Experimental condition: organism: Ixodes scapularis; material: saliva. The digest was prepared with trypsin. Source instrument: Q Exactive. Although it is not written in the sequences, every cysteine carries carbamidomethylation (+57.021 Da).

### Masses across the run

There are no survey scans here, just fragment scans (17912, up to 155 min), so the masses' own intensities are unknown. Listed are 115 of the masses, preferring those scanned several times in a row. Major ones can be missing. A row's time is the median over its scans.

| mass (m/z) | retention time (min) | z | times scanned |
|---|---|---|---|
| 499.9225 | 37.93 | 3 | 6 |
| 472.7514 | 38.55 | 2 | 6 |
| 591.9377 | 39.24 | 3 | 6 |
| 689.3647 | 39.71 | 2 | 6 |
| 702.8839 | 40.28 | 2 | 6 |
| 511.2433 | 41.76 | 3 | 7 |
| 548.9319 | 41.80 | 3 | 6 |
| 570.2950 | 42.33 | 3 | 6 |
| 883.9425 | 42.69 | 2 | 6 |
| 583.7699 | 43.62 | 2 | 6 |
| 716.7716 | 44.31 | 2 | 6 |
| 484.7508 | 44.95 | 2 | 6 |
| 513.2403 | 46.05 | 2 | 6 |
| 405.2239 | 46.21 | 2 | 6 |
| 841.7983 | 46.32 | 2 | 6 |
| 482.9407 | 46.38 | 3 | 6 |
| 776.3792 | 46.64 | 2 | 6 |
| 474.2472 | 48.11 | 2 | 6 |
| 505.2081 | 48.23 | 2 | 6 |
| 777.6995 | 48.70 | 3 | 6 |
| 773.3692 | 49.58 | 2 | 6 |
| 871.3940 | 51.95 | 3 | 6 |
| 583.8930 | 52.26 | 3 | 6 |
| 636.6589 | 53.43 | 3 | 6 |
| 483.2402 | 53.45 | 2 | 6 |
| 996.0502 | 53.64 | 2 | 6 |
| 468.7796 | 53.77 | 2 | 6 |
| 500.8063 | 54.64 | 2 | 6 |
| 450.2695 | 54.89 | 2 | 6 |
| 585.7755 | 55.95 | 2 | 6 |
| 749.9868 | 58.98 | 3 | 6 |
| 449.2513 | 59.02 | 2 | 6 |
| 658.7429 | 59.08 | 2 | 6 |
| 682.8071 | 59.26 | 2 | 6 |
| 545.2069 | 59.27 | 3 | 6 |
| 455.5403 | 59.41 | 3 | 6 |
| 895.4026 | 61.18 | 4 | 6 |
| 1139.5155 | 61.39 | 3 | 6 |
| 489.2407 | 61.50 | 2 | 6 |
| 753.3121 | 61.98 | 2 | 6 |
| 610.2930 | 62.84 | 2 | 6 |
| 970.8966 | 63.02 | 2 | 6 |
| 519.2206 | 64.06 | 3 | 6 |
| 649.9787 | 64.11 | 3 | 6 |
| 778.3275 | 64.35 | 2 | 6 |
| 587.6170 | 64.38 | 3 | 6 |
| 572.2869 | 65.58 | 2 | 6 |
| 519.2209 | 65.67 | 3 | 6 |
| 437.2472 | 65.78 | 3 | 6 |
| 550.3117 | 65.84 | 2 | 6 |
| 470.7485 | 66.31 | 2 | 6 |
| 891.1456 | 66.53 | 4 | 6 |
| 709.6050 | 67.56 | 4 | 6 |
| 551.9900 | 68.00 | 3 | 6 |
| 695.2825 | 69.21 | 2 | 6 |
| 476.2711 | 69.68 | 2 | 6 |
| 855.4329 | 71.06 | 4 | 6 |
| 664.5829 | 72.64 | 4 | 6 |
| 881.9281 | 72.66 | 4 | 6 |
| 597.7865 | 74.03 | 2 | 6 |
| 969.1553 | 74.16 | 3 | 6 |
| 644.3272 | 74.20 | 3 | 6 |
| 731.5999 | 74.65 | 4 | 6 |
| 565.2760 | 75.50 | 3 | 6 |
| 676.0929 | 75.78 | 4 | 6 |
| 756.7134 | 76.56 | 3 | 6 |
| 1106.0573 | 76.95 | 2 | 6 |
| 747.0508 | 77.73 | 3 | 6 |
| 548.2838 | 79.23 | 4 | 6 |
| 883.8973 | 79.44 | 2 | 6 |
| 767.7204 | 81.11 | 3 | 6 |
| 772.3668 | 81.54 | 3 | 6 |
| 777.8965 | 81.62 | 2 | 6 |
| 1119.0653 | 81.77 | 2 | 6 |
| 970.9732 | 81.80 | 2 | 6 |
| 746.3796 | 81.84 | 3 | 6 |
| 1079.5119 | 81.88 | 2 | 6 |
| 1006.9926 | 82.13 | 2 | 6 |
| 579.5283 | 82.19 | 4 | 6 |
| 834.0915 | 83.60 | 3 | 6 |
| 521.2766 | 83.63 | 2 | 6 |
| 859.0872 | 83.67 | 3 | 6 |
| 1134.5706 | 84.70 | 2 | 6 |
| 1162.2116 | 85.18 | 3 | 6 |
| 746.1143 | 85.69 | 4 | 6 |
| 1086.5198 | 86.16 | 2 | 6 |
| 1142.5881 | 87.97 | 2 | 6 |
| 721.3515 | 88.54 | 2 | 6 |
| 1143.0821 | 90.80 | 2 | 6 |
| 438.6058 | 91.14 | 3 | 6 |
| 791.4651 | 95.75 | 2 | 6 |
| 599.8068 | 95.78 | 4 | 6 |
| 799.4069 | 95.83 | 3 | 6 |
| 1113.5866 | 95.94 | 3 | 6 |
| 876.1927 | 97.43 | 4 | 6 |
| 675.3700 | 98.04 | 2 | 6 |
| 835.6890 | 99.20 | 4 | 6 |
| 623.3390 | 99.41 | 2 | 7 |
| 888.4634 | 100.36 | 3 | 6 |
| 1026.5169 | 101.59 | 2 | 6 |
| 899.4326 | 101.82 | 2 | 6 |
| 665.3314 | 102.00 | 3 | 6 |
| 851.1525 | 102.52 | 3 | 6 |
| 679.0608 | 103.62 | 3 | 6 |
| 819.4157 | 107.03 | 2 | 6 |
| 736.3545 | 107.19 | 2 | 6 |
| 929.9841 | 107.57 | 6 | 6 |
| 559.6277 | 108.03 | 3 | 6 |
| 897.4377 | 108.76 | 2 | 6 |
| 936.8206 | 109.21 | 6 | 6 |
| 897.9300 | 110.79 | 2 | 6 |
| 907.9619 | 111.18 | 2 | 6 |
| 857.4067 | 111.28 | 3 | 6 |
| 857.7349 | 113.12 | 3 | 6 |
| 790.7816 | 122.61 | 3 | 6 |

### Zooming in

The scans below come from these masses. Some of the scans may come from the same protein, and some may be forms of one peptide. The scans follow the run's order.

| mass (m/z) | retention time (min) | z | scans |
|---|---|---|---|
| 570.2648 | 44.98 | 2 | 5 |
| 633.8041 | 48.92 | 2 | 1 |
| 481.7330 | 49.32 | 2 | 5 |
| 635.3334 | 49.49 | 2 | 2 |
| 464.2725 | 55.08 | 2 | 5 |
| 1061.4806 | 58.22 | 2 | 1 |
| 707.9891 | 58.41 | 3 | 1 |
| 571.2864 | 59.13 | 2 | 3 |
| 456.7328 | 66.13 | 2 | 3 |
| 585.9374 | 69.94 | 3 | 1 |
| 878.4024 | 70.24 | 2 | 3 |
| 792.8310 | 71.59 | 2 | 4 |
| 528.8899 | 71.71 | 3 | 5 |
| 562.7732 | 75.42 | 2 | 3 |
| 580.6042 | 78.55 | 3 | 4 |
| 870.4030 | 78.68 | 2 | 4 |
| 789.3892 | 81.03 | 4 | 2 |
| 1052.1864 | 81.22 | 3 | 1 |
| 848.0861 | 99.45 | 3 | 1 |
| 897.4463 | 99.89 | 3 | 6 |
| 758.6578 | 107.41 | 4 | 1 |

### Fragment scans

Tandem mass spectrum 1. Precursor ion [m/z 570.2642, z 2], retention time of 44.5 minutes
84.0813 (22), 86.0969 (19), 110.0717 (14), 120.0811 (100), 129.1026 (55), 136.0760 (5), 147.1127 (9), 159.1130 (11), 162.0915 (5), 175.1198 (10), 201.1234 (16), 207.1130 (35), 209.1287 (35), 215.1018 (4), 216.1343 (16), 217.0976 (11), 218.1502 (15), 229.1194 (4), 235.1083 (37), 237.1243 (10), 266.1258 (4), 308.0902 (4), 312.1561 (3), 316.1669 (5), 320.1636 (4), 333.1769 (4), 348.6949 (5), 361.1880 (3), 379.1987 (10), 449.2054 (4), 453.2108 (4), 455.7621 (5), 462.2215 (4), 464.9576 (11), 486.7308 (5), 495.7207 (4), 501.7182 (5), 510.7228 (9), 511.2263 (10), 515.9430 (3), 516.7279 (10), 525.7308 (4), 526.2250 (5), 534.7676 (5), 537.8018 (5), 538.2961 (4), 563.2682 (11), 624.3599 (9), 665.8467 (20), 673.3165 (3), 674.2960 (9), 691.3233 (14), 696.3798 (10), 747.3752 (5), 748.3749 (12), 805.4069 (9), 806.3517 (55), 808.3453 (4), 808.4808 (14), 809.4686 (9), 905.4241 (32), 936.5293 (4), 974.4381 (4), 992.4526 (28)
Interpreted peaks: 84.08 imm. K-NH3 | 120.08 imm. F | 129.10 y1-H2O | 147.11 y1 | 201.12 y2-NH3 | 207.11 a2 | 215.10 VD internal | 217.10 b2-H2O | 218.15 y2 | 235.11 b2 | 316.17 b3-H2O | 333.18 y3 | 449.21 b4 | 453.21 y8++ | 462.22 y4 | 563.27 y5 | 673.32 y6-H2O | 674.30 y6-NH3 | 691.32 y6 | 806.35 y7 | 905.42 y8 | 974.44 y9-H2O | 992.45 y9
Call: FSVDQTEDAK
Probability: 0.99
Next best: nothing close
From: Hemelipoglycoprotein, putative (IscW_ISCW021709, B7Q406)

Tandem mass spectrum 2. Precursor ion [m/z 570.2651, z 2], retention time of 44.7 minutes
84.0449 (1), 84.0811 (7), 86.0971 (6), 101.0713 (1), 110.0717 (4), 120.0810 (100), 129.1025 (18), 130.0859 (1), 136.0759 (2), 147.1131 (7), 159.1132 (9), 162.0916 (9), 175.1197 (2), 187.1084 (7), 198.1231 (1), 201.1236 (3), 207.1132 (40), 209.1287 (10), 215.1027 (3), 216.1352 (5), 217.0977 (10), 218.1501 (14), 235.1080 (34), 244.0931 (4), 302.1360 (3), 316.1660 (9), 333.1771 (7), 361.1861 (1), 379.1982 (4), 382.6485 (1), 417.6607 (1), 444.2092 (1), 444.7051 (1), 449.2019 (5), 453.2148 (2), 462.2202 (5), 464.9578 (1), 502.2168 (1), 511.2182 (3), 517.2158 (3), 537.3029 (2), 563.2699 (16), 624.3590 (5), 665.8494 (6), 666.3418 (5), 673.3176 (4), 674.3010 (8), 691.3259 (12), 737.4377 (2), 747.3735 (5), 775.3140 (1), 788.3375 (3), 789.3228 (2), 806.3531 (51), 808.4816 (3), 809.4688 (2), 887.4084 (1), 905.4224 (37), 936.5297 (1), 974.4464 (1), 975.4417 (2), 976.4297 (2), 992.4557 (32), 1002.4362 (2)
Same precursor as scan 1 and at about the same time. Shared peaks include scan 1's y3, y4, y5, y6, y7, y8, y8++ and y9.
Interpreted peaks: 84.04 imm. E-H2O | 84.08 imm. K-NH3 | 101.07 imm. Q | 120.08 imm. F | 129.10 y1-H2O | 130.09 y1-NH3 | 147.11 y1 | 159.11 SV-CO internal | 187.11 SV internal | 201.12 y2-NH3 | 207.11 a2 | 215.10 VD internal | 217.10 b2-H2O | 218.15 y2 | 235.11 b2 | 244.09 DQ internal | 302.14 SVD internal | 316.17 b3-H2O | 333.18 y3 | 444.21 y4-H2O | 444.71 y8-NH3++ | 449.20 b4 | 453.21 y8++ | 462.22 y4 | 563.27 y5 | 673.32 y6-H2O | 674.30 y6-NH3 | 691.33 y6 | 788.34 y7-H2O | 789.32 y7-NH3 | 806.35 y7 | 887.41 y8-H2O | 905.42 y8 | 974.45 y9-H2O | 992.46 y9
Call: FSVDQTEDAK
Probability: 0.99
Next best: nothing close
From: Hemelipoglycoprotein, putative (IscW_ISCW021709, B7Q406)

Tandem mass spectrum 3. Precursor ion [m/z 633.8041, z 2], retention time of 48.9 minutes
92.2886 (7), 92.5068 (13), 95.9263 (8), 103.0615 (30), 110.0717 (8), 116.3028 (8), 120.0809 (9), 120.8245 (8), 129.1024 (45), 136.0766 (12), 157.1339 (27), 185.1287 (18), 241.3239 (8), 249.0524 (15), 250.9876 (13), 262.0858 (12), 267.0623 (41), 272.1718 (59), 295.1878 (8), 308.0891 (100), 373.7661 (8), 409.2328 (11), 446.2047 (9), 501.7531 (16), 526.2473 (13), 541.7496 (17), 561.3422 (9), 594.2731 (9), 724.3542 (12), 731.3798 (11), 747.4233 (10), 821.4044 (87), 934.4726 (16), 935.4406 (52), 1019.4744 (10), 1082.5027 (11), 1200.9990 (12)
Interpreted peaks: 110.07 imm. H | 157.13 a2 | 185.13 b2 | 262.09 M[Oxidation]N internal | 272.17 y2 | 409.23 y3 | 446.20 b4 | 541.75 y8++ | 724.35 y5 | 821.40 y6 | 935.44 y7 | 1082.50 y8
Call: ALM[Oxidation]NPEWHPR
Probability: 0.99
Next best: nothing close
From: Hemelipoglycoprotein, putative (IscW_ISCW021709, B7Q406)

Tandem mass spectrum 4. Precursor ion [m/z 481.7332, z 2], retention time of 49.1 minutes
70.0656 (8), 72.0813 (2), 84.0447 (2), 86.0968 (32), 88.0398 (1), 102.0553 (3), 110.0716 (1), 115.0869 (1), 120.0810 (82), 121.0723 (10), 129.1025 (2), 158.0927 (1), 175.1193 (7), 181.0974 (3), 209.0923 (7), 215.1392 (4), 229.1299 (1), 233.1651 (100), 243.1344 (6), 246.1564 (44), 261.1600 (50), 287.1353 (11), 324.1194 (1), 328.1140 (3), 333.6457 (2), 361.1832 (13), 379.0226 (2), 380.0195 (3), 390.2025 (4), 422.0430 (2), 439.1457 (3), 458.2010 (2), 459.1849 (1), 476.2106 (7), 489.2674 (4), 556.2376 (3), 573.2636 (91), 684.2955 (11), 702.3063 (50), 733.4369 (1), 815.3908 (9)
Interpreted peaks: 70.07 imm. P | 84.04 imm. E-H2O | 86.10 imm. L/I | 88.04 imm. D | 102.06 imm. E | 120.08 imm. F | 158.09 y1-NH3 | 175.12 y1 | 215.14 LE-CO internal | 229.13 y2-NH3 | 233.17 a2 | 243.13 LE internal | 246.16 y2 | 261.16 b2 | 287.14 y5++ | 328.11 PDD internal | 361.18 y3 | 390.20 b3 | 458.20 y4-H2O | 459.18 y4-NH3 | 476.21 y4 | 556.24 y5-NH3 | 573.26 y5 | 684.30 y6-H2O | 702.31 y6 | 815.39 y7
Call: FLEPDDAR
Probability: 0.99
Next best: nothing close
From: Hemelipoglycoprotein, putative (IscW_ISCW021709, B7Q406)

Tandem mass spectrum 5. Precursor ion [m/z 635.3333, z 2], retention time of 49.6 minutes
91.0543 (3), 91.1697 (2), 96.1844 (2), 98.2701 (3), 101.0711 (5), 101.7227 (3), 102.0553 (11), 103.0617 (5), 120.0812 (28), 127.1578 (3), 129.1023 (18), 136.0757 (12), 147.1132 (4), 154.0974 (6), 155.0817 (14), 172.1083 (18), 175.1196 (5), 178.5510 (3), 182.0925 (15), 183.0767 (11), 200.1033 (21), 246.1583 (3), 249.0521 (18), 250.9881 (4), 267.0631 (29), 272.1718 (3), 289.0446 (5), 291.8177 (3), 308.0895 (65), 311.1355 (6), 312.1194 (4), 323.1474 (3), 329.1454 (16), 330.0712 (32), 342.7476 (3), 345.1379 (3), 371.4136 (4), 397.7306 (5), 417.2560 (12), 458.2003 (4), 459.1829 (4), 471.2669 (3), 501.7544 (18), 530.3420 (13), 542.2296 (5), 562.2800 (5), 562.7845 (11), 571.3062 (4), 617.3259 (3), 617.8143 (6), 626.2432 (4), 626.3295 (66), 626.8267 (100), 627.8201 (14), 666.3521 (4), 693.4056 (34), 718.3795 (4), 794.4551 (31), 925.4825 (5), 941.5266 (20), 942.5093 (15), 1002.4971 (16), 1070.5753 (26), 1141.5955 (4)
Interpreted peaks: 101.07 a1 | 102.06 imm. E | 120.08 imm. F | 129.10 y1-H2O | 136.08 imm. Y | 147.11 y1 | 172.11 a2 | 182.09 b2-H2O | 183.08 b2-NH3 | 200.10 b2 | 311.14 b3-H2O | 312.12 b3-NH3 | 329.15 b3 | 397.73 y6++ | 417.26 y3 | 458.20 b4-H2O | 459.18 b4-NH3 | 471.27 y7++ | 530.34 y4 | 562.28 b9++ | 562.78 y9-NH3++ | 571.31 y9++ | 626.33 p-H2O++ | 626.83 p-NH3++ | 693.41 y5 | 794.46 y6 | 941.53 y7 | 1070.58 y8 | 1141.60 y9
Call: QAEFTYINRK
Probability: 0.99
Next best: nothing close
From: Hemelipoglycoprotein, putative (IscW_ISCW021709, B7Q406)

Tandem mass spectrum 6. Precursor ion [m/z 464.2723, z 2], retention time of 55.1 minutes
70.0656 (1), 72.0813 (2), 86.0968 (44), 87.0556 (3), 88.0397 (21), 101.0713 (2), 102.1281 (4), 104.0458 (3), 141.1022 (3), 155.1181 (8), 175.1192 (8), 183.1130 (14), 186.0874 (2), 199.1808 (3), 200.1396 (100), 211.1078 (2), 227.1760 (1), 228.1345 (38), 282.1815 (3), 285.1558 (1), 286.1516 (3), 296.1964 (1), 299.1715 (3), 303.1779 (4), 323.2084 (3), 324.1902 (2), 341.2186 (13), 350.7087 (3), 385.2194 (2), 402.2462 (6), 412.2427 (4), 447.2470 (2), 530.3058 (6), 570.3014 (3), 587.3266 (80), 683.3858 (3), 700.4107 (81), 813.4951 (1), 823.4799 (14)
Interpreted peaks: 72.08 imm. V | 86.10 imm. L/I | 87.06 a1 | 101.07 imm. Q | 175.12 y1 | 186.09 GQ internal | 199.18 LL-CO internal | 200.14 a2 | 211.11 b2-NH3 | 227.18 LL internal | 228.13 b2 | 285.16 GQV internal | 286.15 y2-NH3 | 299.17 LGQ internal | 303.18 y2 | 323.21 b3-H2O | 324.19 b3-NH3 | 341.22 b3 | 350.71 y6++ | 385.22 y3-NH3 | 402.25 y3 | 530.31 y4 | 570.30 y5-NH3 | 587.33 y5 | 683.39 y6-NH3 | 700.41 y6 | 813.50 y7
Call: NLLGQVQR
Probability: 0.99
Next best: nothing close
From: Hemelipoglycoprotein, putative (IscW_ISCW021709, B7Q406)

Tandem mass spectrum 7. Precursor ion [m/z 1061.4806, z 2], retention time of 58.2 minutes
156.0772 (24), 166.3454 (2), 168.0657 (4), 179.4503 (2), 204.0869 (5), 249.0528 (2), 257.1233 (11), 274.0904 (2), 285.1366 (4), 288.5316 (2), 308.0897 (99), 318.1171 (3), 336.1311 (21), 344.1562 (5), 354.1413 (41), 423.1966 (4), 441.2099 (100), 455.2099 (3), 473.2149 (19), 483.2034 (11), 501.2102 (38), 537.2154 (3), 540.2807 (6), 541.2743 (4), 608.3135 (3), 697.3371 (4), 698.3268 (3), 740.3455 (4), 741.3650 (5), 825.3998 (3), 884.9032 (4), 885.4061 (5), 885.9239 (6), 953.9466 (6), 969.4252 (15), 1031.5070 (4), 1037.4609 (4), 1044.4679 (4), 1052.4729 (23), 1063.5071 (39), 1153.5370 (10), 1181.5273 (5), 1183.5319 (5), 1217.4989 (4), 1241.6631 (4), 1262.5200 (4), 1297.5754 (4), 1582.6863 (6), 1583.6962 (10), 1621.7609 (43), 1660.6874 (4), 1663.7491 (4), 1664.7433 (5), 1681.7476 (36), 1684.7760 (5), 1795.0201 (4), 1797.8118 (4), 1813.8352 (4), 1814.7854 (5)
Interpreted peaks: 156.08 y1 | 257.12 y2 | 285.14 HF internal | 336.13 b3-H2O | 344.16 y3 | 354.14 b3 | 423.20 y4-H2O | 441.21 y4 | 473.21 a4 | 483.20 b4-H2O | 501.21 b4 | 540.28 y5 | 697.34 b6 | 740.35 y7 | 825.40 b7 | 884.90 y17++ | 885.41 y17++ isotope | 969.43 y10 | 1052.47 p-H2O++ | 1153.54 b10 | 1297.58 y13 | 1582.69 b15 | 1583.70 b15 isotope | 1621.76 y16 | 1663.75 b16-H2O | 1664.74 b16-NH3 | 1681.75 b16
Call: ESHFPVQDNVGGDAEVPSTH
Probability: 0.99
Next best: nothing close
From: Hemelipoglycoprotein, putative (IscW_ISCW021709, B7Q406)

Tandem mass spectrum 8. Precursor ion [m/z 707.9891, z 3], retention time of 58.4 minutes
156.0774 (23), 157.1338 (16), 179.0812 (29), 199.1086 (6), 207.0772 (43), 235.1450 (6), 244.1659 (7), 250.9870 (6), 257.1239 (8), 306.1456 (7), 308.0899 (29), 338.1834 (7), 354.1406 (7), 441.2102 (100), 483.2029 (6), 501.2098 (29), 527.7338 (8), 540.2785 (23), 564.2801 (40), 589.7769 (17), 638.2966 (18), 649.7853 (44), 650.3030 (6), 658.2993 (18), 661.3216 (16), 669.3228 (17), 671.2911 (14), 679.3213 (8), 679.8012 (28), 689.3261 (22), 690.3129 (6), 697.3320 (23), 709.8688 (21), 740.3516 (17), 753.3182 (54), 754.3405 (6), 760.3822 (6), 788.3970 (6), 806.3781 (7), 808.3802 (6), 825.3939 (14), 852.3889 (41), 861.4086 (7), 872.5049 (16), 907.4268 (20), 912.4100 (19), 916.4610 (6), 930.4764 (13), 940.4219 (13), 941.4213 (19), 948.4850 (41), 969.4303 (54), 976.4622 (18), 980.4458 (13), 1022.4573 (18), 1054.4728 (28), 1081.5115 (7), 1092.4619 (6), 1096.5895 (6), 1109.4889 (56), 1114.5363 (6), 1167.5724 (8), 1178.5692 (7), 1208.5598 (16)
The same neutral mass as scan 7, at another charge and at about the same time. Shared peaks include scan 7's b6, b7, y1, y2, y4, y5, y7 and y10.
Interpreted peaks: 156.08 y1 | 257.12 y2 | 354.14 b3 | 441.21 y4 | 483.20 b4-H2O | 501.21 b4 | 527.73 b9++ | 540.28 y5 | 669.32 y6 | 679.32 b6-H2O | 697.33 b6 | 740.35 y7 | 754.34 y15-NH3++ | 825.39 b7 | 912.41 y9 | 940.42 b8 | 969.43 y10 | 1054.47 b9
Call: ESHFPVQDNVGGDAEVPSTH
Probability: 0.99
Next best: nothing close
From: Hemelipoglycoprotein, putative (IscW_ISCW021709, B7Q406)

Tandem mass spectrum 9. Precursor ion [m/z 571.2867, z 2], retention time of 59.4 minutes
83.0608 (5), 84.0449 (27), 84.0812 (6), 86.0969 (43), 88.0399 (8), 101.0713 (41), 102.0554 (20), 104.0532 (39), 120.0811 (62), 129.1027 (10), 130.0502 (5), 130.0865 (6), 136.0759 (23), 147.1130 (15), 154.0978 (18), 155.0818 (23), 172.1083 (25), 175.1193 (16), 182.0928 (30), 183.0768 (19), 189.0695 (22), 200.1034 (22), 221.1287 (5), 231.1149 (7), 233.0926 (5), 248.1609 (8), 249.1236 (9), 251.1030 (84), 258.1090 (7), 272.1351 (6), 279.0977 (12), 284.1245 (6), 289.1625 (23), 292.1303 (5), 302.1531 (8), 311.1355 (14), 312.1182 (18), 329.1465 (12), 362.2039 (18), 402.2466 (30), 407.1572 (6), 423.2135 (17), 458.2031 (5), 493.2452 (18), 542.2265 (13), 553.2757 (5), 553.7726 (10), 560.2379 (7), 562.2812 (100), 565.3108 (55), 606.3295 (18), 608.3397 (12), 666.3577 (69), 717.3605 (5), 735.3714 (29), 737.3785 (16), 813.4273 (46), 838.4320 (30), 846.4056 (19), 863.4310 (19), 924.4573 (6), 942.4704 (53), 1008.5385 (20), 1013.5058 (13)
Against scan 5, the neutral mass is about 128.09 Da lighter. The peaks in common include scan 5's b2 and b3. Moved by the same mass: scan 5's y3 to 289.16 (y2 here), y4 to 402.25 (y3 here), y5 to 565.31 (y4 here), y6 to 666.36 (y5 here), y7 to 813.43 (y6 here).
Interpreted peaks: 84.04 imm. E-H2O | 86.10 imm. L/I | 101.07 a1 | 102.06 imm. E | 120.08 imm. F | 136.08 imm. Y | 172.11 a2 | 175.12 y1 | 182.09 b2-H2O | 183.08 b2-NH3 | 200.10 b2 | 221.13 FT-CO internal | 231.11 FT-H2O internal | 249.12 FT internal | 272.14 y2-NH3 | 289.16 y2 | 311.14 b3-H2O | 312.12 b3-NH3 | 329.15 b3 | 402.25 y3 | 458.20 b4-H2O | 560.24 b5-NH3 | 562.28 p-H2O++ | 565.31 y4 | 666.36 y5 | 813.43 y6 | 924.46 y7-H2O | 942.47 y7 | 1013.51 y8
Call: QAEFTYINR
Probability: 0.99
Next best: nothing close
From: Hemelipoglycoprotein, putative (IscW_ISCW021709, B7Q406)
Apparently also in the isolation window: MGLTEYQAVK (2+), giving 147.11 y1 | 189.07 b2 | 302.15 b3 | 608.34 y5 | 838.43 y7 | 1008.54 y9

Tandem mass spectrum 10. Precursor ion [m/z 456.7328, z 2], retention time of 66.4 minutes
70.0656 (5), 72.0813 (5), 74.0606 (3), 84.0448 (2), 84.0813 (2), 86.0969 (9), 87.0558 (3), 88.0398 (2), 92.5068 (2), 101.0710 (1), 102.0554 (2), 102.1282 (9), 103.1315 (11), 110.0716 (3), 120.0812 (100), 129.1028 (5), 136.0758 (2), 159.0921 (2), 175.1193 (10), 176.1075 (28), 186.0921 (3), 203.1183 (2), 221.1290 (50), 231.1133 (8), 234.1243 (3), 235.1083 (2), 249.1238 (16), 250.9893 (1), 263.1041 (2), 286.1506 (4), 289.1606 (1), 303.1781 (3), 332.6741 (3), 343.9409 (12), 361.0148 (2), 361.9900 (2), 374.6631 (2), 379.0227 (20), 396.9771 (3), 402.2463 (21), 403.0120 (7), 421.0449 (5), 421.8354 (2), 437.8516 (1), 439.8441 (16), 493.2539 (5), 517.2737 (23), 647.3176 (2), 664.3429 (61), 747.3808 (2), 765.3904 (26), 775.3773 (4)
Interpreted peaks: 72.08 imm. V | 74.06 imm. T | 84.04 imm. Q-NH3 | 88.04 imm. D | 101.07 imm. Q | 120.08 imm. F | 175.12 y1 | 221.13 a2 | 231.11 b2-H2O | 235.11 FD-CO internal | 249.12 b2 | 263.10 FD internal | 286.15 y2-NH3 | 303.18 y2 | 332.67 y5++ | 402.25 y3 | 517.27 y4 | 647.32 y5-NH3 | 664.34 y5 | 747.38 y6-H2O | 765.39 y6
Call: FTFDVQR
Probability: 0.99
Next best: nothing close
From: Hemelipoglycoprotein, putative (IscW_ISCW021709, B7Q406)

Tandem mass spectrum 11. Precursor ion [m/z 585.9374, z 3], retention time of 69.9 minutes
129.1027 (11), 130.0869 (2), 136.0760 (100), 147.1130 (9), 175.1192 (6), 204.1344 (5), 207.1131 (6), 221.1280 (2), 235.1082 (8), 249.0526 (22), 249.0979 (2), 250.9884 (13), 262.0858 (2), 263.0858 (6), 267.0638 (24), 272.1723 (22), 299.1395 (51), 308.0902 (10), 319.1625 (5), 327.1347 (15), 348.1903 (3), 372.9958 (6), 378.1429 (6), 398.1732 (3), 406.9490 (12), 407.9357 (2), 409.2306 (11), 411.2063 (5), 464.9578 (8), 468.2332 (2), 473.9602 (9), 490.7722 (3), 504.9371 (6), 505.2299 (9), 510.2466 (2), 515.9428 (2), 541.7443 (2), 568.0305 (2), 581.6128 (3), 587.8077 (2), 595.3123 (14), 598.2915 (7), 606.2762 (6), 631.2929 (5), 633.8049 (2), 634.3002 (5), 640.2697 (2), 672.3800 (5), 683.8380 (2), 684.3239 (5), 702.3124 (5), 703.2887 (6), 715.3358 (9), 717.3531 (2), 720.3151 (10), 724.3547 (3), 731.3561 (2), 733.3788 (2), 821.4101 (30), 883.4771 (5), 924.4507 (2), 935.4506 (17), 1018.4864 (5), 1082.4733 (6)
Relative to scan 3, the neutral mass is about 489.20 Da heavier. Recurring here: that scan's y2, y3, y5, y6, y7 and y8++.
Interpreted peaks: 136.08 imm. Y | 175.12 y1 | 207.11 YA-CO internal | 235.11 YA internal | 262.09 M[Oxidation]N internal | 272.17 y2 | 299.14 a2 | 327.13 b2 | 348.19 YAL internal | 398.17 YYA internal | 409.23 y3 | 411.21 y6++ | 468.23 y7++ | 541.74 y8++ | 595.31 y4 | 598.29 y9++ | 633.80 y10++ | 715.34 y11++ | 724.35 y5 | 821.41 y6 | 935.45 y7 | 1018.49 y8-CH4SO | 1082.47 y8
Call: YYYALM[Oxidation]NPEWHPR
Probability: 0.99
Next best: nothing close
From: Hemelipoglycoprotein, putative (IscW_ISCW021709, B7Q406)

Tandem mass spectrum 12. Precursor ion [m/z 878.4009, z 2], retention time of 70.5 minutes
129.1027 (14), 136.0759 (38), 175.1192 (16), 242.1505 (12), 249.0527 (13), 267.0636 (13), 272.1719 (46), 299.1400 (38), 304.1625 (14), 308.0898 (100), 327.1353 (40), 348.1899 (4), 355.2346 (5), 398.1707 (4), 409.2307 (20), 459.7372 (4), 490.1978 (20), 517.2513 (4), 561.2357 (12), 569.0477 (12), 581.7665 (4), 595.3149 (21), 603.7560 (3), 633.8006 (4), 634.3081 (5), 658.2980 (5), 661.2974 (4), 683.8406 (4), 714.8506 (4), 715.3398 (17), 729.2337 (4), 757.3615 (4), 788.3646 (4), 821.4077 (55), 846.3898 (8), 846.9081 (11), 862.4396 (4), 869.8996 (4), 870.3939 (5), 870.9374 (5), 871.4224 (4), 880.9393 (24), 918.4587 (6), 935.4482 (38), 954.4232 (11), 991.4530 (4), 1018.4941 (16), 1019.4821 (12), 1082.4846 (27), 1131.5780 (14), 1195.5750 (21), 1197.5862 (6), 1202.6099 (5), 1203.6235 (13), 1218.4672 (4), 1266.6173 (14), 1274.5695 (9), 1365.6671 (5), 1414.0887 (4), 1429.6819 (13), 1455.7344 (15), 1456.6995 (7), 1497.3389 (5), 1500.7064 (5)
Same neutral mass as scan 11, in a different charge state. Shared peaks include scan 11's y2, y3, y4, y6, y7, y8, y10++ and y11++.
Interpreted peaks: 136.08 imm. Y | 175.12 y1 | 272.17 y2 | 299.14 a2 | 327.14 b2 | 348.19 YAL internal | 398.17 YYA internal | 409.23 y3 | 490.20 b3 | 561.24 b4 | 595.31 y4 | 633.80 y10++ | 634.31 y10++ isotope | 715.34 y11++ | 757.36 b6-CH4SO | 788.36 y12-NH3++ | 821.41 y6 | 869.90 p-NH3++ | 870.39 p-NH3++ isotope | 935.45 y7 | 1018.49 y8-CH4SO | 1082.48 y8 | 1131.58 y9-CH4SO | 1195.58 y9 | 1202.61 y10-CH4SO | 1266.62 y10 | 1365.67 y11-CH4SO | 1429.68 y11
Call: YYYALM[Oxidation]NPEWHPR
Probability: 0.99
Next best: nothing close
From: Hemelipoglycoprotein, putative (IscW_ISCW021709, B7Q406)

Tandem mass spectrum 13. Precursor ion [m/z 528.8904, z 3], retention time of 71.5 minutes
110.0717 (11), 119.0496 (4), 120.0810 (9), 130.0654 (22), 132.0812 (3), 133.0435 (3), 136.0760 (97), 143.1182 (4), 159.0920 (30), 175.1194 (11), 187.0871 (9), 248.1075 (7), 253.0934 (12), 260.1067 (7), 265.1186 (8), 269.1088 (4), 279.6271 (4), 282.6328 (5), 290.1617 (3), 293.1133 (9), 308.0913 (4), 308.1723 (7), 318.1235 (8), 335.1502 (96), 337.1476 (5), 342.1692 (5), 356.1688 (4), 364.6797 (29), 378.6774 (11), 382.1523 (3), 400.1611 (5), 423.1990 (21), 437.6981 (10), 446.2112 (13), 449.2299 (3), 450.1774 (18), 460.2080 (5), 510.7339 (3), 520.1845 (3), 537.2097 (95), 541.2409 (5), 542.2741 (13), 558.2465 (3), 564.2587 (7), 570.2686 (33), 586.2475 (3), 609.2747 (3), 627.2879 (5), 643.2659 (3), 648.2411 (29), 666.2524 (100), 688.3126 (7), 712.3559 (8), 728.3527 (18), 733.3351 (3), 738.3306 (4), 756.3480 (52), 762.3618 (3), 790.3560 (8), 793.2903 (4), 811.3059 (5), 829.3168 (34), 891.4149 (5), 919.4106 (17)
Interpreted peaks: 110.07 imm. H | 120.08 imm. F | 133.04 imm. C(cam) | 136.08 imm. Y | 143.12 a2 | 159.09 imm. W | 175.12 y1 | 253.09 HD internal | 260.11 y4-H2O++ | 265.12 YE-CO internal | 269.11 y4++ | 290.16 b3-H2O | 293.11 YE internal | 308.17 b3 | 318.12 y2-NH3 | 335.15 y2 | 378.68 b6++ | 400.16 HDF internal | 423.20 b4 | 450.18 y3 | 460.21 b7++ | 520.18 y4-NH3 | 537.21 y4 | 542.27 a5 | 570.27 b5 | 648.24 y5-H2O | 666.25 y5 | 728.35 a6 | 738.33 b6-H2O | 756.35 b6 | 811.31 y6-H2O | 829.32 y6 | 891.41 a7 | 919.41 b7
Call: GLHDFWYESDCR
Probability: 0.99
Next best: nothing close
From: Hemelipoglycoprotein, putative (IscW_ISCW021709, B7Q406)

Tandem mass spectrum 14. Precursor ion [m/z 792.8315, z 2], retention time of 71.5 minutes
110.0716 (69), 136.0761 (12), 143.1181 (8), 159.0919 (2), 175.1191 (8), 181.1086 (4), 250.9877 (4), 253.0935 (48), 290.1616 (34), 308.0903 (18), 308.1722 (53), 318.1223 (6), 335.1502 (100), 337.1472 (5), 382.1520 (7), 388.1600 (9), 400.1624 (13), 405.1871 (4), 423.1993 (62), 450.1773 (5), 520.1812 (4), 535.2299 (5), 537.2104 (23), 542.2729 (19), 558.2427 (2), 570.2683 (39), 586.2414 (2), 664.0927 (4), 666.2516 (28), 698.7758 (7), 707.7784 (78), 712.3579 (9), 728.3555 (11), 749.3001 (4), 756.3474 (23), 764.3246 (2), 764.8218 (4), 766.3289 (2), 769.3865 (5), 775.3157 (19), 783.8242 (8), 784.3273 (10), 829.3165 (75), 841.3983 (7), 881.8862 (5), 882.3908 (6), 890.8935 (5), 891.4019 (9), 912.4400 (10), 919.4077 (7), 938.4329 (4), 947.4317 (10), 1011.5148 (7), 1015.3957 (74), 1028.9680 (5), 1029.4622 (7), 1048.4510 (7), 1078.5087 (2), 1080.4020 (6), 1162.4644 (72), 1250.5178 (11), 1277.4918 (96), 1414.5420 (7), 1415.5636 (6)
The same neutral mass as scan 13, in a different charge state and at about the same time. The peaks in common include scan 13's b6, b7, y1, y2, y3, y4, y5 and y6.
Interpreted peaks: 110.07 imm. H | 136.08 imm. Y | 143.12 a2 | 159.09 imm. W | 175.12 y1 | 253.09 HD internal | 290.16 b3-H2O | 308.17 b3 | 318.12 y2-NH3 | 335.15 y2 | 400.16 HDF internal | 405.19 b4-H2O | 423.20 b4 | 450.18 y3 | 520.18 y4-NH3 | 537.21 y4 | 542.27 a5 | 570.27 b5 | 586.24 HDFW internal | 666.25 y5 | 698.78 y10-H2O++ | 707.78 y10++ | 728.36 a6 | 756.35 b6 | 764.32 y11++ | 764.82 y11++ isotope | 783.82 p-H2O++ | 784.33 p-H2O++ isotope | 829.32 y6 | 919.41 b7 | 1015.40 y7 | 1048.45 b8 | 1162.46 y8 | 1250.52 b10 | 1277.49 y9 | 1414.54 y10
Call: GLHDFWYESDCR
Probability: 0.99
Next best: nothing close
From: Hemelipoglycoprotein, putative (IscW_ISCW021709, B7Q406)

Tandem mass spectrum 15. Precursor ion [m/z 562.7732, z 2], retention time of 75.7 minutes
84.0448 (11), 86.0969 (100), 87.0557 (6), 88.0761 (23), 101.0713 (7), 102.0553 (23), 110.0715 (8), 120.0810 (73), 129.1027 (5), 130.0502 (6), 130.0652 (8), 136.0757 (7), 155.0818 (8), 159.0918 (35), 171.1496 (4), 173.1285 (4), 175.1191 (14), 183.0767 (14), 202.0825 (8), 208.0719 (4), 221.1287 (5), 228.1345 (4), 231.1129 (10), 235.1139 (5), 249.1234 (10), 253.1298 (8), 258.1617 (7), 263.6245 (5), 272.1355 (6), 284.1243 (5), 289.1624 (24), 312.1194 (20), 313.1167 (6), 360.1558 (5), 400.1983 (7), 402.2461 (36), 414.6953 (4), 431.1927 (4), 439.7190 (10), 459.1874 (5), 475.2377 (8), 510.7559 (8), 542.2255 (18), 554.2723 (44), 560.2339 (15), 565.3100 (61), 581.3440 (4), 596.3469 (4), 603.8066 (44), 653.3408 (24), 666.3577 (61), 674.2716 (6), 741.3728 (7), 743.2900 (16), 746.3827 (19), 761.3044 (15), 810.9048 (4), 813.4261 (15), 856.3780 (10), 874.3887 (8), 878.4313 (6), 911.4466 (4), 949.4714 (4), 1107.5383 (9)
Relative to scan 9, the neutral mass is about 17.03 Da lighter. Shared peaks include scan 9's y1, y2, y3, y4, y5 and y6. Shifted by that mass: that scan's b2 to 183.08, b3 to 312.12.
Interpreted peaks: 84.04 a1 | 86.10 imm. L/I | 87.06 imm. N | 101.07 imm. Q | 102.06 imm. E | 120.08 imm. F | 136.08 imm. Y | 155.08 a2 | 175.12 y1 | 183.08 b2 | 221.13 FT-CO internal | 228.13 IN internal | 231.11 FT-H2O internal | 249.12 FT internal | 272.14 y2-NH3 | 284.12 a3 | 289.16 y2 | 312.12 b3 | 402.25 y3 | 431.19 a4 | 459.19 b4 | 542.23 b5-H2O | 560.23 b5 | 565.31 y4 | 666.36 y5 | 813.43 y6
Call: [Gln->pyro-Glu]-QAEFTYINR
Probability: 0.99
Next best: nothing close
From: Hemelipoglycoprotein, putative (IscW_ISCW021709, B7Q406)

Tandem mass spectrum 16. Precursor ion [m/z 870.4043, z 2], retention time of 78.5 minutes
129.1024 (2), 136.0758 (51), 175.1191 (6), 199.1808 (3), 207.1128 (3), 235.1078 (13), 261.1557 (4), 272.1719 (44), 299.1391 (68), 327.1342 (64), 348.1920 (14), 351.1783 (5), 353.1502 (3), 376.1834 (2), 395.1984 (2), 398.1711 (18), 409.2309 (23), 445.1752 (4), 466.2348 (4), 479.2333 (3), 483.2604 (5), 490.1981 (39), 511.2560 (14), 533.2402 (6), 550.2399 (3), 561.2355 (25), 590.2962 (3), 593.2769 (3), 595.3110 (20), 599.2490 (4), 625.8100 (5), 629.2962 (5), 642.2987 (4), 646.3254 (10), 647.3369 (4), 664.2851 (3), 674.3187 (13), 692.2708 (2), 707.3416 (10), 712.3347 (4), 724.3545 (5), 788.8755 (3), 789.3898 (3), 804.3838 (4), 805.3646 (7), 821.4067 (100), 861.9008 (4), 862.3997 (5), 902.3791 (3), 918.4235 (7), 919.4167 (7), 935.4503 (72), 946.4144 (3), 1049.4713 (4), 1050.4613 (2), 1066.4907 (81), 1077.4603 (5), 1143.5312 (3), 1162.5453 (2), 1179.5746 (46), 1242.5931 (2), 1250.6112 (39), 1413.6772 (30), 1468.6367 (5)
Relative to scan 12, this peptide measures about 15.99 Da lighter. Recurring here: scan 12's b3, b4, y1, y2, y3, y4, y6 and y7. Shifted by that mass, divided by the ion's charge: scan 12's y8 to 1066.49, y9 to 1179.57, y10 to 1250.61, y10++ to 625.81, y11 to 1413.68.
Interpreted peaks: 136.08 imm. Y | 175.12 y1 | 207.11 YA-CO internal | 235.11 YA internal | 272.17 y2 | 299.14 a2 | 327.13 b2 | 348.19 YAL internal | 398.17 YYA internal | 409.23 y3 | 479.23 YALM internal | 490.20 b3 | 511.26 YYAL internal | 533.24 a4 | 550.24 PEWH internal | 561.24 b4 | 590.30 y9++ | 595.31 y4 | 625.81 y10++ | 646.33 a5 | 674.32 b5 | 707.34 y11++ | 724.35 y5 | 788.88 y12++ | 804.38 y6-NH3 | 805.36 b6 | 821.41 y6 | 902.38 b7-NH3 | 918.42 y7-NH3 | 935.45 y7 | 1049.47 y8-NH3 | 1066.49 y8 | 1162.55 y9-NH3 | 1179.57 y9 | 1250.61 y10 | 1413.68 y11 | 1468.64 b11
Call: YYYALMNPEWHPR
Probability: 0.99
Next best: nothing close
From: Hemelipoglycoprotein, putative (IscW_ISCW021709, B7Q406)

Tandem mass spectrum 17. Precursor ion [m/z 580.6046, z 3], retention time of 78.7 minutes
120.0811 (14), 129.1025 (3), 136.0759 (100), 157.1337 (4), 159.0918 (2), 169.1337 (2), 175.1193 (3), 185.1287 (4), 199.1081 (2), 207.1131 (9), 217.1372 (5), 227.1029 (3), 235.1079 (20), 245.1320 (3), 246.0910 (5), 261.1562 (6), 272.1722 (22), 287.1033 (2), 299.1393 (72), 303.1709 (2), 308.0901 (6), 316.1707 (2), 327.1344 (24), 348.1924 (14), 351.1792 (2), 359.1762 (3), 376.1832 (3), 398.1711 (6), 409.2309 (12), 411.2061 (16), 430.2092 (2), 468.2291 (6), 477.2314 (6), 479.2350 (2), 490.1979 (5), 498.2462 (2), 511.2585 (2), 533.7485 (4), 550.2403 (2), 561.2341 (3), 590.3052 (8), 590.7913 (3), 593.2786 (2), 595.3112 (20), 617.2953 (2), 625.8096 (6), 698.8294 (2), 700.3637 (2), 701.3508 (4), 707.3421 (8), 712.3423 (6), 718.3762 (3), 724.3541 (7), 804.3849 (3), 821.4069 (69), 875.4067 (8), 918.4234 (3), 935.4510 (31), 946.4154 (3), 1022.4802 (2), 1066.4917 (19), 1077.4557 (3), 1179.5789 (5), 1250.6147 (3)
Same neutral mass as scan 16, in a different charge state and at about the same time. Shared peaks include scan 16's y5, y6, y7, y8, y9, y10, y10++ and y11++.
Interpreted peaks: 136.08 imm. Y | 157.13 AL-CO internal | 159.09 imm. W | 175.12 y1 | 185.13 AL internal | 199.11 PE-CO internal | 207.11 YA-CO internal | 217.14 LM-CO internal | 227.10 PE internal | 235.11 YA internal | 245.13 LM internal | 246.09 MN internal | 272.17 y2 | 299.14 a2 | 316.17 ALM internal | 327.13 b2 | 348.19 YAL internal | 359.18 LMN internal | 398.17 YYA internal | 409.23 y3 | 411.21 y6++ | 430.21 ALMN internal | 468.23 y7++ | 479.24 YALM internal | 490.20 b3 | 511.26 YYAL internal | 533.75 y8++ | 550.24 PEWH internal | 561.23 b4 | 595.31 y4 | 617.30 y10-NH3++ | 625.81 y10++ | 698.83 y11-NH3++ | 707.34 y11++ | 724.35 y5 | 804.38 y6-NH3 | 821.41 y6 | 918.42 y7-NH3 | 935.45 y7 | 1066.49 y8 | 1179.58 y9 | 1250.61 y10
Call: YYYALMNPEWHPR
Probability: 0.99
Next best: nothing close
From: Hemelipoglycoprotein, putative (IscW_ISCW021709, B7Q406)

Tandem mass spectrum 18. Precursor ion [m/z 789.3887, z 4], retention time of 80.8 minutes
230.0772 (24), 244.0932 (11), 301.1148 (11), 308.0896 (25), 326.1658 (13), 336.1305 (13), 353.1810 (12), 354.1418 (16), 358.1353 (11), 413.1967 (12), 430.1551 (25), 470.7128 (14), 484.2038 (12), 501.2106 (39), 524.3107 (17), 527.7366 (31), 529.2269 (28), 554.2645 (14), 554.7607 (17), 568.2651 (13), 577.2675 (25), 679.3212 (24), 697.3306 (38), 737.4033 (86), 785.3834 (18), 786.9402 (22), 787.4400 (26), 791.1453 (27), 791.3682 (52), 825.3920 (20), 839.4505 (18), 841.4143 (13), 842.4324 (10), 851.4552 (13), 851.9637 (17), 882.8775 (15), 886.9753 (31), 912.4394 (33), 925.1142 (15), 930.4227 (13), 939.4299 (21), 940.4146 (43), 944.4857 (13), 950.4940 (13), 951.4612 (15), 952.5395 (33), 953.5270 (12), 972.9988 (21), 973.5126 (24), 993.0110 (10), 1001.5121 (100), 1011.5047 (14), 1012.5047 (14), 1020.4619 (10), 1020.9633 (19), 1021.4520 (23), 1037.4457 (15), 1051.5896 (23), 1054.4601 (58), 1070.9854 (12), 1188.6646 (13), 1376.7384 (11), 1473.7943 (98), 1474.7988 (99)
Relative to scan 7, this peptide measures about 1032.58 Da heavier. Recurring here: scan 7's b3, b4, b6 and b7. Shifted by that mass: that scan's y1 to 1188.66 (y10 here), y3 to 1376.74 (y12 here), y4 to 1473.79 (y13 here).
Interpreted peaks: 230.08 DN internal | 244.09 QD internal | 301.11 GGDA internal | 336.13 b3-H2O | 354.14 b3 | 358.14 QDN internal | 413.20 b7++ | 470.71 b8++ | 501.21 b4 | 524.31 y4 | 527.74 b9++ | 568.27 b10-H2O++ | 577.27 b10++ | 679.32 b6-H2O | 697.33 b6 | 737.40 y13++ | 786.94 y14++ | 787.44 y14++ isotope | 825.39 b7 | 839.45 y7 | 851.46 y15++ | 851.96 y15++ isotope | 886.98 y16++ | 940.41 b8 | 944.49 y17++ | 952.54 y8 | 973.00 y18++ | 993.01 y19-NH3++ | 1001.51 y19++ | 1037.45 b9-NH3 | 1051.59 y9 | 1054.46 b9 | 1188.66 y10 | 1376.74 y12 | 1473.79 y13 | 1474.80 y13 isotope
Call: ESHFPVQDNVGGDAEVPSTHVLSLDYTLK
Probability: 0.99
Next best: nothing close
From: Hemelipoglycoprotein, putative (IscW_ISCW021709, B7Q406)

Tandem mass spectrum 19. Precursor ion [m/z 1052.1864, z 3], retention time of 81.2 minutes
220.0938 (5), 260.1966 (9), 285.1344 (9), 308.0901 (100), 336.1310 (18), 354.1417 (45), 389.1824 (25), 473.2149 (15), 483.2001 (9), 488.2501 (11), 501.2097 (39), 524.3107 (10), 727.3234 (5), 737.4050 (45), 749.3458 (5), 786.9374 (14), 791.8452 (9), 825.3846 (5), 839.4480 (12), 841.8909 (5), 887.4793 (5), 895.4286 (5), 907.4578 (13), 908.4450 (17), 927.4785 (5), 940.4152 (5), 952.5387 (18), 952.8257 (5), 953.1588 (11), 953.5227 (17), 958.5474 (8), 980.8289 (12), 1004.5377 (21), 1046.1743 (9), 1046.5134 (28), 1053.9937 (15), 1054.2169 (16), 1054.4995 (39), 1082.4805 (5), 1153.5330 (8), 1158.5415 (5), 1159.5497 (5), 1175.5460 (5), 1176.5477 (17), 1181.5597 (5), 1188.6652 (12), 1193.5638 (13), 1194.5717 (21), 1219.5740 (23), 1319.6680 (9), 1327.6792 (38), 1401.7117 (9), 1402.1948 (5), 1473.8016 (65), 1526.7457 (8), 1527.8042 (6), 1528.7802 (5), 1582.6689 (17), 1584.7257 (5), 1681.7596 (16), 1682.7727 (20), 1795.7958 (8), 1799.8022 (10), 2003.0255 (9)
The same neutral mass as scan 18, at another charge and at about the same time. Shared peaks include that scan's b8, y4, y7, y8, y10, y13, y13++ and y14++.
Interpreted peaks: 260.20 y2 | 285.13 HF internal | 336.13 b3-H2O | 354.14 b3 | 473.21 a4 | 483.20 b4-H2O | 501.21 b4 | 524.31 y4 | 727.32 b14++ | 737.41 y13++ | 786.94 y14++ | 791.85 b15++ | 825.38 b7 | 839.45 y7 | 940.42 b8 | 952.54 y8 | 1046.17 p-H2O+++ | 1046.51 p-NH3+++ | 1153.53 b10 | 1158.54 b22++ | 1188.67 y10 | 1193.56 b23-NH3++ | 1327.68 y25++ | 1473.80 y13 | 1582.67 b15 | 1681.76 b16 | 1682.77 b16 isotope
Call: ESHFPVQDNVGGDAEVPSTHVLSLDYTLK
Probability: 0.90
Next best: nothing close
From: Hemelipoglycoprotein, putative (IscW_ISCW021709, B7Q406)

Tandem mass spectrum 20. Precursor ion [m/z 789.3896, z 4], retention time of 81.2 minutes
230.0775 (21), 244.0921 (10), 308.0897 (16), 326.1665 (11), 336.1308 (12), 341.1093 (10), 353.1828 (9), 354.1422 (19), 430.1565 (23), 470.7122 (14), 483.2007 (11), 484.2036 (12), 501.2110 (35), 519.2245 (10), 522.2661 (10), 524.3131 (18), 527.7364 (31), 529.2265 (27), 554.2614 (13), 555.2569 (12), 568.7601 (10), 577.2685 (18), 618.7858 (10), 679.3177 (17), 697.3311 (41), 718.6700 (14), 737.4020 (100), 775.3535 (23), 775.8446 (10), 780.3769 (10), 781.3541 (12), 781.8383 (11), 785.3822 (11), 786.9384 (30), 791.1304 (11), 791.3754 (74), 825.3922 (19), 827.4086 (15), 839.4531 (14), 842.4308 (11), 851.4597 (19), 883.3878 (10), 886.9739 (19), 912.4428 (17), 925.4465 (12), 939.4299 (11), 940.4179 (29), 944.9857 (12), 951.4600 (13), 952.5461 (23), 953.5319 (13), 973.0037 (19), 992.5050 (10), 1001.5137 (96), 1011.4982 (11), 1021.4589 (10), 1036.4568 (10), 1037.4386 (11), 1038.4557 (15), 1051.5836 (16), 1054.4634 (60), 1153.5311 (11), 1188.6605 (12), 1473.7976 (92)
Same precursor as scan 18 and at about the same time. Shared peaks include scan 18's y10, y13, y13++, y14++, y15++, y16++, y18++ and y19++.
Interpreted peaks: 230.08 DN internal | 244.09 QD internal | 336.13 b3-H2O | 354.14 b3 | 470.71 b8++ | 483.20 b4-H2O | 501.21 b4 | 519.22 b9-NH3++ | 522.27 PSTHV internal | 524.31 y4 | 527.74 b9++ | 554.26 PVQDN internal | 568.76 b10-NH3++ | 577.27 b10++ | 679.32 b6-H2O | 697.33 b6 | 737.40 y13++ | 786.94 y14++ | 825.39 b7 | 839.45 y7 | 851.46 y15++ | 886.97 y16++ | 940.42 b8 | 952.55 y8 | 973.00 y18++ | 992.51 y19-H2O++ | 1001.51 y19++ | 1036.46 b9-H2O | 1037.44 b9-NH3 | 1054.46 b9 | 1153.53 b10 | 1188.66 y10 | 1473.80 y13
Call: ESHFPVQDNVGGDAEVPSTHVLSLDYTLK
Probability: 0.99
Next best: nothing close
From: Hemelipoglycoprotein, putative (IscW_ISCW021709, B7Q406)

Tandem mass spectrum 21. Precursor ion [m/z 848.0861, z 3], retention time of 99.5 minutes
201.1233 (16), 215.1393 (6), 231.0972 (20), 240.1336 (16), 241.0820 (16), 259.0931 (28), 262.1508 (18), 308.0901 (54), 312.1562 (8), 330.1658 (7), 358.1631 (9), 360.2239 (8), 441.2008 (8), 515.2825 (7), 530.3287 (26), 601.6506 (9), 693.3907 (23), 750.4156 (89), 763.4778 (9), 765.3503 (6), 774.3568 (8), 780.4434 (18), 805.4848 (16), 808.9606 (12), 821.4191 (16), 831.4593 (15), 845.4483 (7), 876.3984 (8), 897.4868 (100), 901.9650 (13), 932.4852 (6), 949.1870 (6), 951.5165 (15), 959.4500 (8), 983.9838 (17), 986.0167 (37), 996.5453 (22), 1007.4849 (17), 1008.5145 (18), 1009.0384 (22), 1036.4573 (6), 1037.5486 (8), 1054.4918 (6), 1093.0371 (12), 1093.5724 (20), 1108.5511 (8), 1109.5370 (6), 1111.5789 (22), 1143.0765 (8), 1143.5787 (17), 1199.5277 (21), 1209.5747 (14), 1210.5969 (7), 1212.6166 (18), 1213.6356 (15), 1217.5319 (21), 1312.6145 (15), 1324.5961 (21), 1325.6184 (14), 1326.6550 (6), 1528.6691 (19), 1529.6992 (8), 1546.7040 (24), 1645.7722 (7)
Interpreted peaks: 201.12 VT internal | 215.14 LT internal | 231.10 a2 | 241.08 b2-H2O | 259.09 b2 | 330.17 a3 | 358.16 b3 | 360.22 y3 | 441.20 b4-H2O | 530.33 y5 | 693.39 y6 | 750.42 y7 | 897.49 y8 | 996.55 y9 | 1036.46 b9-H2O | 1093.04 y19++ | 1093.57 y10-H2O | 1111.58 y10 | 1199.53 b10-H2O | 1212.62 y11 | 1217.53 b10 | 1312.61 b11-H2O | 1528.67 b13-H2O | 1546.70 b13 | 1645.77 b14
Call: EEVTEIDHTYLTDVFGYGLNVK
Probability: 0.99
Next best: nothing close
From: Hemelipoglycoprotein, putative (IscW_ISCW021709, B7Q406)

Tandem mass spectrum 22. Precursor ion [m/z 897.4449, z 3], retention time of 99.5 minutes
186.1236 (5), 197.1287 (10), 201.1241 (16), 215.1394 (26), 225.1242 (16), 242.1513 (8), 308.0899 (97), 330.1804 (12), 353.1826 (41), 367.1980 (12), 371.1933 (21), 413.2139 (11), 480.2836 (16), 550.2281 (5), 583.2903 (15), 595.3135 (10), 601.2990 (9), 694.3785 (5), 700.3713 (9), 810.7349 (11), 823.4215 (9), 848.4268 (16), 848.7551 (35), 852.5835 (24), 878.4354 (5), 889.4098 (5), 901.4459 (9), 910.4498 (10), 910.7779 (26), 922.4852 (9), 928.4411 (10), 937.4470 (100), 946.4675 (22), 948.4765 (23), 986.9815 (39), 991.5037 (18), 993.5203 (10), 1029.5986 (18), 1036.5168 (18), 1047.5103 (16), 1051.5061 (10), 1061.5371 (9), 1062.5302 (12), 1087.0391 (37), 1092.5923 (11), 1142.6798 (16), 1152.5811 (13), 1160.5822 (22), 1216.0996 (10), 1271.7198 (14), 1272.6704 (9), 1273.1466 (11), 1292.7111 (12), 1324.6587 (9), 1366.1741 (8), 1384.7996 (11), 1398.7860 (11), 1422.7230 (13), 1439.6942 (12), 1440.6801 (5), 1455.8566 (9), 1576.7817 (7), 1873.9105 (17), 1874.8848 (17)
Interpreted peaks: 197.13 VP internal | 201.12 TV internal | 215.14 a2 | 225.12 b2-H2O | 242.15 LQ internal | 353.18 b3-H2O | 367.20 y3 | 371.19 b3 | 480.28 y4 | 550.23 PAEHD internal | 595.31 y5 | 601.30 b5-H2O | 694.38 y6 | 700.37 b6-H2O | 823.42 y7 | 922.49 y8 | 928.44 y17-H2O++ | 937.45 y17++ | 986.98 y18++ | 1036.52 y19++ | 1087.04 y20++ | 1152.58 y10 | 1160.58 y21++ | 1216.10 y22-NH3++ | 1324.66 y12 | 1439.69 y13
Call: ELQFTVVPAEHDATTEVEVDLGYK
Probability: 0.99
Next best: nothing close
From: Hemelipoglycoprotein, putative (IscW_ISCW021709, B7Q406)

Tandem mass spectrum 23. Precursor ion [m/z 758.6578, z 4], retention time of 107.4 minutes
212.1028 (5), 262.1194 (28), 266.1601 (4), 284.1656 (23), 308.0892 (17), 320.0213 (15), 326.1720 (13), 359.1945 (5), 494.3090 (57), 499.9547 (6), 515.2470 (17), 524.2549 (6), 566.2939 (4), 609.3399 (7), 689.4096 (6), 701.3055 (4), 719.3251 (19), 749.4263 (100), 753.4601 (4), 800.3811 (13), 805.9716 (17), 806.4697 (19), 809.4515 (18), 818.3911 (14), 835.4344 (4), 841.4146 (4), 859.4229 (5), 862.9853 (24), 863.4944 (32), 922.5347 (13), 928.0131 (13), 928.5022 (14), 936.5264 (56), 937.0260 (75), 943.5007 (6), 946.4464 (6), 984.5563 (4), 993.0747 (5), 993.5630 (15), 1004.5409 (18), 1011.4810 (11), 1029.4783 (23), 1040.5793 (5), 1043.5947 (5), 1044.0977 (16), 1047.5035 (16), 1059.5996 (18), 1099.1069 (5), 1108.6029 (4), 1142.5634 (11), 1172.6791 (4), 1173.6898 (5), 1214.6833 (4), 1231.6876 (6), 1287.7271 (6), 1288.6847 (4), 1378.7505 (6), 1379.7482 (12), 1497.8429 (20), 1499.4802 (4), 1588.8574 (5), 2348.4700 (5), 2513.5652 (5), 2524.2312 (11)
Interpreted peaks: 262.12 FN internal | 266.16 y2-H2O | 284.17 b3-H2O | 326.17 PID internal | 359.19 b4 | 494.31 y4 | 499.95 y13+++ | 609.34 y5 | 701.31 b8-H2O | 719.33 b8 | 749.43 y13++ | 800.38 b9-H2O | 805.97 y14++ | 806.47 y14++ isotope | 809.45 y7 | 818.39 b9 | 862.99 y15++ | 863.49 y15++ isotope | 922.53 y8 | 928.01 y16-NH3++ | 936.53 y16++ | 937.03 y16++ isotope | 946.45 b10 | 984.56 y17-NH3++ | 993.07 y17++ | 1029.48 b11-H2O | 1043.59 y18++ | 1047.50 b11 | 1059.60 y9 | 1099.11 y19-NH3++ | 1142.56 b12-H2O | 1172.68 y10 | 1173.69 y10 isotope | 1214.68 y21++ | 1287.73 y11 | 1497.84 y13
Call: TSLGTGSDVQTIFNLPIDLHLTVDPIHK
Probability: 0.99
Next best: nothing close
From: Hemelipoglycoprotein, putative (IscW_ISCW021709, B7Q406)

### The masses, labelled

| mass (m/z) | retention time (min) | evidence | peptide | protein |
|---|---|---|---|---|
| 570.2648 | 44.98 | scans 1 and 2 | FSVDQTEDAK | Hemelipoglycoprotein, putative (B7Q406) |
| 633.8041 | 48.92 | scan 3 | ALM[Oxidation]NPEWHPR | Hemelipoglycoprotein, putative (B7Q406) |
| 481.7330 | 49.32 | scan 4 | FLEPDDAR | Hemelipoglycoprotein, putative (B7Q406) |
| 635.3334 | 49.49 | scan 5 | QAEFTYINRK | Hemelipoglycoprotein, putative (B7Q406) |
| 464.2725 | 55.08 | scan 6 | NLLGQVQR | Hemelipoglycoprotein, putative (B7Q406) |
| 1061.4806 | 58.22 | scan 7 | ESHFPVQDNVGGDAEVPSTH | Hemelipoglycoprotein, putative (B7Q406) |
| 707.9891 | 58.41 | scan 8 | ESHFPVQDNVGGDAEVPSTH | Hemelipoglycoprotein, putative (B7Q406) |
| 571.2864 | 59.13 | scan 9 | QAEFTYINR | Hemelipoglycoprotein, putative (B7Q406) |
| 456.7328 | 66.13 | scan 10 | FTFDVQR | Hemelipoglycoprotein, putative (B7Q406) |
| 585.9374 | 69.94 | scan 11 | YYYALM[Oxidation]NPEWHPR | Hemelipoglycoprotein, putative (B7Q406) |
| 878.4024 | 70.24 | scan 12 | YYYALM[Oxidation]NPEWHPR | Hemelipoglycoprotein, putative (B7Q406) |
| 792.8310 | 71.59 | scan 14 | GLHDFWYESDCR | Hemelipoglycoprotein, putative (B7Q406) |
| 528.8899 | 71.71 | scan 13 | GLHDFWYESDCR | Hemelipoglycoprotein, putative (B7Q406) |
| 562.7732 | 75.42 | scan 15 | [Gln->pyro-Glu]-QAEFTYINR | Hemelipoglycoprotein, putative (B7Q406) |
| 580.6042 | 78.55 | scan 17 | YYYALMNPEWHPR | Hemelipoglycoprotein, putative (B7Q406) |
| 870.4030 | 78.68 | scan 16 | YYYALMNPEWHPR | Hemelipoglycoprotein, putative (B7Q406) |
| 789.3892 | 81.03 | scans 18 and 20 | ESHFPVQDNVGGDAEVPSTHVLSLDYTLK | Hemelipoglycoprotein, putative (B7Q406) |
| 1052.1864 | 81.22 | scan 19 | ESHFPVQDNVGGDAEVPSTHVLSLDYTLK | Hemelipoglycoprotein, putative (B7Q406) |
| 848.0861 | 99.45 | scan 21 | EEVTEIDHTYLTDVFGYGLNVK | Hemelipoglycoprotein, putative (B7Q406) |
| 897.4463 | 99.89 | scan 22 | ELQFTVVPAEHDATTEVEVDLGYK | Hemelipoglycoprotein, putative (B7Q406) |
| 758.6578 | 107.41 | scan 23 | TSLGTGSDVQTIFNLPIDLHLTVDPIHK | Hemelipoglycoprotein, putative (B7Q406) |

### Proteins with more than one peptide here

- Scans 1, 2, 3, 4, 5, 6, 7, 8, 9, 10, 11, 12, 13, 14, 15, 16, 17, 18, 19, 20, 21, 22 and 23: 14 peptides of Hemelipoglycoprotein, putative (IscW_ISCW021709, B7Q406). These scans cover residues 829-836, 864-873, 875-891, 912-939, 991-1012, 1023-1034 and 1037-1110 of its 1556 residues.